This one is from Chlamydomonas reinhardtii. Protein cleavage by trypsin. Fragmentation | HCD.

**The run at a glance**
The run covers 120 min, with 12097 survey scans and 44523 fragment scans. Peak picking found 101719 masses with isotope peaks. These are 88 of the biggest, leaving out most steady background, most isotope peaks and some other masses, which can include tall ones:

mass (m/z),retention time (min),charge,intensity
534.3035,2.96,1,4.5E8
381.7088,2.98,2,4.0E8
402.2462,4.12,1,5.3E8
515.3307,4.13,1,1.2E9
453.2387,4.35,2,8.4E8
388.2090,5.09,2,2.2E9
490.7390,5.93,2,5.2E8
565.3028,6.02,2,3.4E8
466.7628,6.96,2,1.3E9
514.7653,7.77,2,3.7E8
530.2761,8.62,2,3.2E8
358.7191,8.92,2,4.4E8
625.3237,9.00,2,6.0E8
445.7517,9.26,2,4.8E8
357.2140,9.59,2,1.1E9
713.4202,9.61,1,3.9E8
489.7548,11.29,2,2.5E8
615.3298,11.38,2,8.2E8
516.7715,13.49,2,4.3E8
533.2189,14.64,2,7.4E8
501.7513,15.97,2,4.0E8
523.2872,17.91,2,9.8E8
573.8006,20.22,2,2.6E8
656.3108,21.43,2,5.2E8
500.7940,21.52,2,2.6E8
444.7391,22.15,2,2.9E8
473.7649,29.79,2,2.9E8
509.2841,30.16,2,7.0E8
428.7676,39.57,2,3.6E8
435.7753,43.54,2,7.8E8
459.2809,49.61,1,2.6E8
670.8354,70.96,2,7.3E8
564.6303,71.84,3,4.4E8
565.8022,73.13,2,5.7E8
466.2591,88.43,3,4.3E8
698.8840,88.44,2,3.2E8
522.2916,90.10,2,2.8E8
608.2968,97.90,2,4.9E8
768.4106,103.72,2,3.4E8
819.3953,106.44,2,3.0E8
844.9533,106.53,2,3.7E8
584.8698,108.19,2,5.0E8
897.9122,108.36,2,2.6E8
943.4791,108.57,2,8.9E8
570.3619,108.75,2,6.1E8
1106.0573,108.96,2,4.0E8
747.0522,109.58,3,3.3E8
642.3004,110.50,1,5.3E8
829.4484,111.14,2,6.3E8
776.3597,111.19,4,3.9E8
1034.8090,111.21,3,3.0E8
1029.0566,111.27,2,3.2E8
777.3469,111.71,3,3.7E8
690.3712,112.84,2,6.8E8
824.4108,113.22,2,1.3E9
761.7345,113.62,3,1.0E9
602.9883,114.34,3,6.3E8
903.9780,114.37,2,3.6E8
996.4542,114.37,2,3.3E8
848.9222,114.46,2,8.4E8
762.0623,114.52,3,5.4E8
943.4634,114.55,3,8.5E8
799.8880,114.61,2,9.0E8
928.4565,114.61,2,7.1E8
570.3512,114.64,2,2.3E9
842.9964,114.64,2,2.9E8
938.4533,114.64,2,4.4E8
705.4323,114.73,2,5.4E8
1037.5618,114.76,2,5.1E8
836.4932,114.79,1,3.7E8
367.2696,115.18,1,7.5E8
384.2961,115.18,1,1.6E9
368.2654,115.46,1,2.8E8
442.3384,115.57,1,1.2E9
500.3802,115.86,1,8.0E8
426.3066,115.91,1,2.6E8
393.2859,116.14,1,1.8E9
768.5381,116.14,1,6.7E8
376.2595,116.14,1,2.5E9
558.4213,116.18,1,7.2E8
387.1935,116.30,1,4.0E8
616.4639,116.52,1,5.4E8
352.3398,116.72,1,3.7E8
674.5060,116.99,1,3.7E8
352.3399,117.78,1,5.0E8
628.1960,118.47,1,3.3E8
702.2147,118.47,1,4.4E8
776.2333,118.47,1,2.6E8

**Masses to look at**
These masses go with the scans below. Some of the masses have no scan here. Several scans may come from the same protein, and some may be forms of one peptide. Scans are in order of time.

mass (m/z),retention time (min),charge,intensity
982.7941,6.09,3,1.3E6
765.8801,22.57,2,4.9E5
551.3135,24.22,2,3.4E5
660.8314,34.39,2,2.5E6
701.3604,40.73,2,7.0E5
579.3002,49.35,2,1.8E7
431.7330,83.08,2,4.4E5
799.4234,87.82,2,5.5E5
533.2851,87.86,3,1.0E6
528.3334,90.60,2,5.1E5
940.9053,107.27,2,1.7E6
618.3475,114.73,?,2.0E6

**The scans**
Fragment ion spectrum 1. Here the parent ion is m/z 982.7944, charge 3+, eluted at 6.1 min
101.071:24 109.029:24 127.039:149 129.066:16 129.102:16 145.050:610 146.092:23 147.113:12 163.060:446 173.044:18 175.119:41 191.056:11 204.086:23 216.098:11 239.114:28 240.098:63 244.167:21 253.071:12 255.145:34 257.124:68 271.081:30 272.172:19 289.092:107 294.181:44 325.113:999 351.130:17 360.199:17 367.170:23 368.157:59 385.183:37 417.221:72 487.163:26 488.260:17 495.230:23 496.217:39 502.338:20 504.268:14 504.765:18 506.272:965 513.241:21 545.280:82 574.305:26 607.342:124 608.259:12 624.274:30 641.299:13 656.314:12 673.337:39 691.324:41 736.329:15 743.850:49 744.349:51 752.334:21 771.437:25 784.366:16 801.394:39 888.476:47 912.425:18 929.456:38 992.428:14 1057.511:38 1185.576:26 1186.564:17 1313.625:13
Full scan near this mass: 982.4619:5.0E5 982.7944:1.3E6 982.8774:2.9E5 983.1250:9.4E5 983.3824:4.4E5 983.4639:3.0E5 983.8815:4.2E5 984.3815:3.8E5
Assignments: 175.119 = y1 +R | 360.199 = y3 +GQ | 417.221 = y4 +G | 488.260 = y5 +A | 545.280 = y6 +G | 673.337 = y7 +Q | 801.394 = y8 +Q | 929.456 = y9 +Q | 1057.511 = y10 +Q | 1185.576 = y11 +Q | 1313.625 = y12 +Q | 608.259 = b5 | 736.329 = b6 +Q | 992.428 = b8 +QQ | 656.314 = y7-NH3 | 784.366 = y8-NH3 | 912.425 = y9-NH3 | 101.071 = Imm-Q
Candidates, best first: {"YTSQQQQQQQQQQQQQQQQGAGGQR isolated at M+1": "90%"}
Source protein: Uncharacterized protein (CHLRE_02g097227v5, A0A2K3E239)

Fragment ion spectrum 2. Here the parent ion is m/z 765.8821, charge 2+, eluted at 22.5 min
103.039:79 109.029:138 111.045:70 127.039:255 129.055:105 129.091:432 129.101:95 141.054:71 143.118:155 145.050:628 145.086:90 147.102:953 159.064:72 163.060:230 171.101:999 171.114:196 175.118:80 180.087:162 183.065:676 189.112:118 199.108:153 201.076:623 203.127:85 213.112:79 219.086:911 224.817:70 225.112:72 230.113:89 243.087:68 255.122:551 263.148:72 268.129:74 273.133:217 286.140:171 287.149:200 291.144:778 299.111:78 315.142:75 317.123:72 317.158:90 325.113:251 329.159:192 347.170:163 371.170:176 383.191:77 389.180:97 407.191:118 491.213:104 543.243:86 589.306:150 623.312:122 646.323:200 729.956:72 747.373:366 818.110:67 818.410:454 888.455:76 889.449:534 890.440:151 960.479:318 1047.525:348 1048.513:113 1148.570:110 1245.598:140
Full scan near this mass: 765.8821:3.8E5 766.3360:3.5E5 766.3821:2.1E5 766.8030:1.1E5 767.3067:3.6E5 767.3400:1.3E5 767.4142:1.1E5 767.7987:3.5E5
Assignments: 175.118 = y1 +R | 589.306 = y7 | 646.323 = y8 +G | 747.373 = y9 +T | 818.410 = y10 +A | 889.449 = y11 +A | 960.479 = y12 +A | 1047.525 = y13 +S | 1148.570 = y14 +T | 1245.598 = y15 +P | 623.312 = y15(2+) | 171.114 = b2 +AV | 286.140 = b3 +D | 383.191 = b4 +P | 268.129 = b3-H2O | 143.118 = a2 | 230.113 = int. SAA
Candidates, best first: {"AVDPTSAAATGGAAAGSR": "99%"}
Source protein: EF-hand domain-containing protein (CHLRE_17g735750v5, A0A2K3CRD3)

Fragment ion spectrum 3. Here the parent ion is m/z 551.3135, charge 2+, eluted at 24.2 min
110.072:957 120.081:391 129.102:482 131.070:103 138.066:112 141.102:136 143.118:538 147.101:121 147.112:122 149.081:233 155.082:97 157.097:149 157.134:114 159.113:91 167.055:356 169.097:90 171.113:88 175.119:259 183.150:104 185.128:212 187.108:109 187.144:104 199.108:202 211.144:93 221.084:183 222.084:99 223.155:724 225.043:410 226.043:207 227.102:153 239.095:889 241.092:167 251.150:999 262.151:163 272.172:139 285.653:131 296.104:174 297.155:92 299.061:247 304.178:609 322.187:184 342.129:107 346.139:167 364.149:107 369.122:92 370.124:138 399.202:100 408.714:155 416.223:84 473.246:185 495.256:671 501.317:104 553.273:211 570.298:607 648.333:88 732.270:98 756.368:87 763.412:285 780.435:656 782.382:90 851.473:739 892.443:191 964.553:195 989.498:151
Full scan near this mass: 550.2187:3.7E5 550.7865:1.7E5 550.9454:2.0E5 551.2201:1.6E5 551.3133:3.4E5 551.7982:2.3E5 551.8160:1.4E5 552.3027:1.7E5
Assignments: 175.119 = y1 +R | 262.151 = y2 +S | 416.223 = y4 +PG | 473.246 = y5 +G | 570.298 = y6 +P | 285.653 = y6(2+) | 780.435 = y8 +PI | 851.473 = y9 +A | 964.553 = y10 +L | 251.150 = b2 +HL | 322.187 = b3 +A | 399.202 = y4-NH3 | 553.273 = y6-NH3 | 763.412 = y8-NH3 | 304.178 = b3-H2O | 223.155 = a2 | 141.102 = int. AP-CO | 155.082 = int. PG | 157.134 = int. LA-CO | 169.097 = int. AP | 183.150 = int. PI-CO | 185.128 = int. LA | 211.144 = int. PI | 110.072 = Imm-H
Candidates, best first: {"HLAPIPGPGSR": "99%"}
Source protein: Uncharacterized protein (CHLRE_02g097227v5, A0A2K3E239)

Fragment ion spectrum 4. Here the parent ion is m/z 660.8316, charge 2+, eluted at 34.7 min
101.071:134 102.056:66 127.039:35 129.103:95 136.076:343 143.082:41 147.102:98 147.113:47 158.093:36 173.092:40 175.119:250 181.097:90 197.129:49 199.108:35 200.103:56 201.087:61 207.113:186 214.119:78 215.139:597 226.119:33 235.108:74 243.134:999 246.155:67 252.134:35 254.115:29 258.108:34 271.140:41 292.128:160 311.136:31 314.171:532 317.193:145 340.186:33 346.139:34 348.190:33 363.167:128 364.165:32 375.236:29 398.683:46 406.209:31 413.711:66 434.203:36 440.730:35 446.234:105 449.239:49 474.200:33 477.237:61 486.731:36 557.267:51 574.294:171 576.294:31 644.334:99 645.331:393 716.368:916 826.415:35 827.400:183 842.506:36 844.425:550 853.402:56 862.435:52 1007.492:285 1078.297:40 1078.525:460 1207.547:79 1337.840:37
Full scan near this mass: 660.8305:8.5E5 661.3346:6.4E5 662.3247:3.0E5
Assignments: 175.119 = y1 +R | 246.155 = y2 +A | 317.193 = y3 +A | 446.234 = y4 +E | 574.294 = y5 +Q | 645.331 = y6 +A | 716.368 = y7 +A | 844.425 = y8 +Q | 1007.492 = y9 +Y | 1078.525 = y10 +A | 243.134 = b2 +LE | 314.171 = b3 +A | 477.237 = b4 +Y | 158.093 = y1-NH3 | 557.267 = y5-NH3 | 826.415 = y8-H2O | 827.400 = y8-NH3 | 413.711 = y8-H2O(2+) | 215.139 = a2 | 449.239 = a4 | 143.082 = int. AA | 173.092 = int. EA-CO | 200.103 = int. QA | 201.087 = int. EA | 207.113 = int. AY-CO | 235.108 = int. AY | 258.108 = int. QE | 271.140 = int. QAA | 292.128 = int. YQ | 363.167 = int. AYQ | 434.203 = int. AYQA | 101.071 = Imm-Q | 102.056 = Imm-E | 136.076 = Imm-Y
Candidates, best first: {"LEAYQAAQEAAR": "99%"}
Source protein: Uncharacterized protein (CHLRE_02g097227v5, A0A2K3E239)

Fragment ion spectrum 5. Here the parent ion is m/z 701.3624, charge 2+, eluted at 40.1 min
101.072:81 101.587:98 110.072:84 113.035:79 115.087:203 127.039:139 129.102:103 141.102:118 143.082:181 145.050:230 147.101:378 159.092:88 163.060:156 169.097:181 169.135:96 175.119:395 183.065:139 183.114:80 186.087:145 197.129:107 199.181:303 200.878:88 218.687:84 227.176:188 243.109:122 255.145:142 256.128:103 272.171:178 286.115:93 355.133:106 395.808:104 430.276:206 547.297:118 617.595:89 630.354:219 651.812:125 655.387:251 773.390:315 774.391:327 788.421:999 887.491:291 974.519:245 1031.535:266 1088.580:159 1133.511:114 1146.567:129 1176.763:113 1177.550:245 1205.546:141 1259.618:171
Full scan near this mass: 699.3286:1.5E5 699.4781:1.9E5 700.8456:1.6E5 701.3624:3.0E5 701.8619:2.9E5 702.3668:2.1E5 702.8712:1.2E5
Assignments: 175.119 = y1 +R | 430.276 = y4 +AAI | 630.354 = y6 +AE | 788.421 = y8 +SA | 887.491 = y9 +V | 974.519 = y10 +S | 1031.535 = y11 +G | 1088.580 = y12 +G | 1259.618 = y15 +GGG | 143.082 = b2 +AA | 115.087 = a2 | 186.087 = int. AGG | 243.109 = int. AGGG
Candidates, best first: {"AAGGGGGSVSAAEAAIR": "99%"}
Source protein: Uncharacterized protein (CHLRE_02g097227v5, A0A2K3E239)

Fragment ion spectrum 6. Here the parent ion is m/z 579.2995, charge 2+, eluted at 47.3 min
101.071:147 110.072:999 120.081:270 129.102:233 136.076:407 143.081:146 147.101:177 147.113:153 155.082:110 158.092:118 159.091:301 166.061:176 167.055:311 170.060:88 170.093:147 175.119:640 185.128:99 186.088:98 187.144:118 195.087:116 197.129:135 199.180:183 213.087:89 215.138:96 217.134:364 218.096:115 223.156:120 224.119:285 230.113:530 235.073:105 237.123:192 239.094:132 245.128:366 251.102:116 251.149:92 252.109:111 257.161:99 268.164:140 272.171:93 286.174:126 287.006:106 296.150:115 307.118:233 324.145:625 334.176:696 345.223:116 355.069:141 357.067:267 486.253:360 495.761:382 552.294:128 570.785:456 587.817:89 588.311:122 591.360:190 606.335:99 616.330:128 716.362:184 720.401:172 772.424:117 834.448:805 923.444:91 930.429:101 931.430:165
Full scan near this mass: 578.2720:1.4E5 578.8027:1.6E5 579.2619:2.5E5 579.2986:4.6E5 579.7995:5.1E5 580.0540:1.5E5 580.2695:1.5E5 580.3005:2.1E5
Assignments: 175.119 = y1 +R | 345.223 = y3 +AV | 591.360 = y5 +FV | 720.401 = y6 +E | 834.448 = y7 +N | 486.253 = y8(2+) +H | 324.145 = b2 +WH | 158.092 = y1-NH3 | 257.161 = y2-NH3 | 296.150 = a2 | 570.785 = precursor-NH3(2+) | 110.072 = Imm-H | 120.081 = Imm-F | 159.091 = Imm-W
Candidates, best first: {"WHNEFVAVR": "99%"}
Source protein: Uncharacterized protein (CHLRE_02g097227v5, A0A2K3E239)

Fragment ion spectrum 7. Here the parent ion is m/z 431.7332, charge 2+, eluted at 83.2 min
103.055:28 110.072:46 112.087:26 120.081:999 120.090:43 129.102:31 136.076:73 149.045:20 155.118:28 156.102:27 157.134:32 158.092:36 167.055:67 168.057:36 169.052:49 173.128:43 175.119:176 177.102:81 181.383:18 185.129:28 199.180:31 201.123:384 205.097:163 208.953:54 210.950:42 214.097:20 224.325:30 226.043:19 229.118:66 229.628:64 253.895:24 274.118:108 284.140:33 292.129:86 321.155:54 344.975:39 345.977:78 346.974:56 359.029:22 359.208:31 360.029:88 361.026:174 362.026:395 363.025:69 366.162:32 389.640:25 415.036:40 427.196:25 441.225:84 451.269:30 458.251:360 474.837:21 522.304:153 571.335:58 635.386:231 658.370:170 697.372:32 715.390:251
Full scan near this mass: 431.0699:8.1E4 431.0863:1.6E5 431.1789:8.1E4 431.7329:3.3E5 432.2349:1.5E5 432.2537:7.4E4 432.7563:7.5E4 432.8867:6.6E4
Assignments: 175.119 = y1 +R | 458.251 = y3 +PW | 571.335 = y4 +L | 658.370 = y5 +S | 715.390 = y6 +G | 205.097 = b2 +FG | 292.129 = b3 +S | 158.092 = y1-NH3 | 441.225 = y3-NH3 | 697.372 = y6-H2O | 274.118 = b3-H2O | 177.102 = a2 | 173.128 = int. SL-CO | 201.123 = int. SL | 284.140 = int. PW | 112.087 = Imm-R-NH3 | 120.081 = Imm-F
Candidates, best first: {"FGSLPWR": "99%"}
Source protein: EF-hand domain-containing protein (CHLRE_17g735750v5, A0A2K3CRD3)

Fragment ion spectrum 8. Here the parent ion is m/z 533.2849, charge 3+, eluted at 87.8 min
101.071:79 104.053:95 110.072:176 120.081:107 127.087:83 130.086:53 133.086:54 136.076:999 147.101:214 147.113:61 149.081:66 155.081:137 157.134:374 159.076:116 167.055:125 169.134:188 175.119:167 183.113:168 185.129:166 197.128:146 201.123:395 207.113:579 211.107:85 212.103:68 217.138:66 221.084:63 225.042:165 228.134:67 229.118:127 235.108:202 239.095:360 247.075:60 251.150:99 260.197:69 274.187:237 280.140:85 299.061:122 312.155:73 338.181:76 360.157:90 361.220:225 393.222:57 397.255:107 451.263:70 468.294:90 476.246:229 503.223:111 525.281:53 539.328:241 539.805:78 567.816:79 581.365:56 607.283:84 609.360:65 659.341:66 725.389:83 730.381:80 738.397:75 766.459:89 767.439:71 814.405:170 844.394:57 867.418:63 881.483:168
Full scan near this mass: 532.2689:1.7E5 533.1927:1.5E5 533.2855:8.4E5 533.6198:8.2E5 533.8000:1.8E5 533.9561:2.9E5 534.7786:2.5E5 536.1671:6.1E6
Assignments: 147.113 = y1 +K | 260.197 = y2 +L | 397.255 = y3 +H | 468.294 = y4 +A | 539.328 = y5 +A | 766.459 = y7 +NL | 881.483 = y8 +D | 567.816 = y11(2+) +GPV | 235.108 = b2 +YA | 130.086 = y1-NH3 | 451.263 = y4-NH3 | 503.223 = b6-H2O | 207.113 = a2 | 280.140 = int. AAH | 312.155 = int. PVD | 393.222 = int. LAAH | 110.072 = Imm-H | 136.076 = Imm-Y
Candidates, best first: {"YATGAGPVDNLAAHLK": "99%"}
Source protein: Chlorophyll a-b binding protein, chloroplastic (LhcI-4, Q75VY7)

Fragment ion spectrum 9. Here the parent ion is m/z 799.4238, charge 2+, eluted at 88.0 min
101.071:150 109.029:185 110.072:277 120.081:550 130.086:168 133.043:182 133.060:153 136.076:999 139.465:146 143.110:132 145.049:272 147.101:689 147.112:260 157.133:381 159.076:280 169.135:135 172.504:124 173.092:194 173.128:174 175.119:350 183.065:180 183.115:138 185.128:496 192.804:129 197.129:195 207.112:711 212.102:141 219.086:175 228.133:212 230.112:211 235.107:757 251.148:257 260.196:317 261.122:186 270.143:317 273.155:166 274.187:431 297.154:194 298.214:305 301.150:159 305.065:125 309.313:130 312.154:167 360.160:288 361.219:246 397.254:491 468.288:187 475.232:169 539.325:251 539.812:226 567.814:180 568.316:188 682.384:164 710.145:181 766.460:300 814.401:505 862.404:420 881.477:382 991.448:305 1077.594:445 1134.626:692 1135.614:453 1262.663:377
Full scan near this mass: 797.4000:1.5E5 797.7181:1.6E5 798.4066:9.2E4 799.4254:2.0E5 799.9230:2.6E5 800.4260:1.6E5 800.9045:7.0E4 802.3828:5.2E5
Same neutral mass as scan 8, in a different charge state and at about the same time. Shared peaks include scan 8's y1, y2, y3, y4, y5, y7, y8 and y11(2+).
Assignments: 147.112 = y1 +K | 260.196 = y2 +L | 397.254 = y3 +H | 468.288 = y4 +A | 539.325 = y5 +A | 766.460 = y7 +NL | 881.477 = y8 +D | 1077.594 = y10 +PV | 1134.626 = y11 +G | 567.814 = y11(2+) | 1262.663 = y13 +GA | 235.107 = b2 +YA | 130.086 = y1-NH3 | 207.112 = a2 | 212.102 = int. ATG-H2O | 230.112 = int. ATG | 301.150 = int. ATGA | 312.154 = int. PVD | 110.072 = Imm-H | 136.076 = Imm-Y | 568.316 = y11(2+) 13C
Candidates, best first: {"YATGAGPVDNLAAHLK": "99%"}
Source protein: Chlorophyll a-b binding protein, chloroplastic (LhcI-4, Q75VY7)

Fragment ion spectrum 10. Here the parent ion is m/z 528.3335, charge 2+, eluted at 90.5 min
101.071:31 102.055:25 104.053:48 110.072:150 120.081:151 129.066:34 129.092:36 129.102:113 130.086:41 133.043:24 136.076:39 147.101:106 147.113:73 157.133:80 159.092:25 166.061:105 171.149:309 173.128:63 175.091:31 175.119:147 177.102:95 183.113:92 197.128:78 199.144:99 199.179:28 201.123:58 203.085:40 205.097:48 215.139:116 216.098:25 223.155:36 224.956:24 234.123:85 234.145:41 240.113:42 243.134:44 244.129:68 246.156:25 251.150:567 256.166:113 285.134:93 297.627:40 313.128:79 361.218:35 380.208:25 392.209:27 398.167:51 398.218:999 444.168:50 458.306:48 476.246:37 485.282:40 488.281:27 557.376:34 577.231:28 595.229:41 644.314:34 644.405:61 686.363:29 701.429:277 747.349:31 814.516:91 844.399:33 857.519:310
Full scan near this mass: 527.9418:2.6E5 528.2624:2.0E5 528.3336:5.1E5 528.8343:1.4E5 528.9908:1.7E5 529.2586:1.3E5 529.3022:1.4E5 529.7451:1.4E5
Assignments: 175.119 = y1 +R | 458.306 = y4 +VAL | 557.376 = y5 +V | 644.405 = y6 +S | 701.429 = y7 +G | 857.519 = y9 +GV | 199.144 = b2 +VV | 256.166 = b3 +G | 171.149 = a2 | 244.129 = int. VGS
Candidates, best first: {"VVGVGSVVALR": "99%"}
Source protein: EF-hand domain-containing protein (CHLRE_17g735750v5, A0A2K3CRD3)

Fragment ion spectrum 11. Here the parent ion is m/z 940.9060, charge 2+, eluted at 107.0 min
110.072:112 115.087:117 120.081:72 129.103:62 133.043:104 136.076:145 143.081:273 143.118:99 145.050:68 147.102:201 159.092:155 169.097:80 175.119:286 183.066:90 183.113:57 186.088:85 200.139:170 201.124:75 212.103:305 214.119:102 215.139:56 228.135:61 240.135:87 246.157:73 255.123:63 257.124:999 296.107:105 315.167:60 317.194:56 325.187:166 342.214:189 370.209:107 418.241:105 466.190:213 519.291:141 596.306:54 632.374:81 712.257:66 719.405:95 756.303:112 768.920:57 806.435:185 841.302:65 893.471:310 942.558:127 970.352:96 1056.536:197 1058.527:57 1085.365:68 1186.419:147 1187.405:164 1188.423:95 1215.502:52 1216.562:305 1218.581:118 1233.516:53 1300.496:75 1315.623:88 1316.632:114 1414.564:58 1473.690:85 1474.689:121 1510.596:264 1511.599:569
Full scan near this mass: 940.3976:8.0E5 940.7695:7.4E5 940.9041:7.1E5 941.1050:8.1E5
Assignments: no ion series assigned
Candidates, best first: not identified

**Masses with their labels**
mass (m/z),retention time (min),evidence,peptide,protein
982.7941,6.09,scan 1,YTSQQQQQQQQQQQQQQQQGAGGQR isolated at M+1,Uncharacterized protein (A0A2K3E239)
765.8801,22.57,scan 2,AVDPTSAAATGGAAAGSR,EF-hand domain-containing protein (A0A2K3CRD3)
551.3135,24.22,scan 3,HLAPIPGPGSR,Uncharacterized protein (A0A2K3E239)
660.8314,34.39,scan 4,LEAYQAAQEAAR,Uncharacterized protein (A0A2K3E239)
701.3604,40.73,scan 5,AAGGGGGSVSAAEAAIR,Uncharacterized protein (A0A2K3E239)
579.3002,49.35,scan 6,WHNEFVAVR,Uncharacterized protein (A0A2K3E239)
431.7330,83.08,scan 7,FGSLPWR,EF-hand domain-containing protein (A0A2K3CRD3)
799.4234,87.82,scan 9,YATGAGPVDNLAAHLK,LhcI-4
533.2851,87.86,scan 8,YATGAGPVDNLAAHLK,LhcI-4
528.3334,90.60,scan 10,VVGVGSVVALR,EF-hand domain-containing protein (A0A2K3CRD3)
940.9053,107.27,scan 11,not assigned,-
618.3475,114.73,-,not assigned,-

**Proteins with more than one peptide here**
- Scans 1, 3, 4, 5 and 6: 5 peptides of Uncharacterized protein (CHLRE_02g097227v5, A0A2K3E239). These scans cover residues 160-184, 221-237, 314-324, 416-424 and 486-497 of its 745 residues.
- Scans 2, 7 and 10: 3 peptides of EF-hand domain-containing protein (CHLRE_17g735750v5, A0A2K3CRD3). These scans cover residues 342-359, 664-670 and 807-817 of its 984 residues.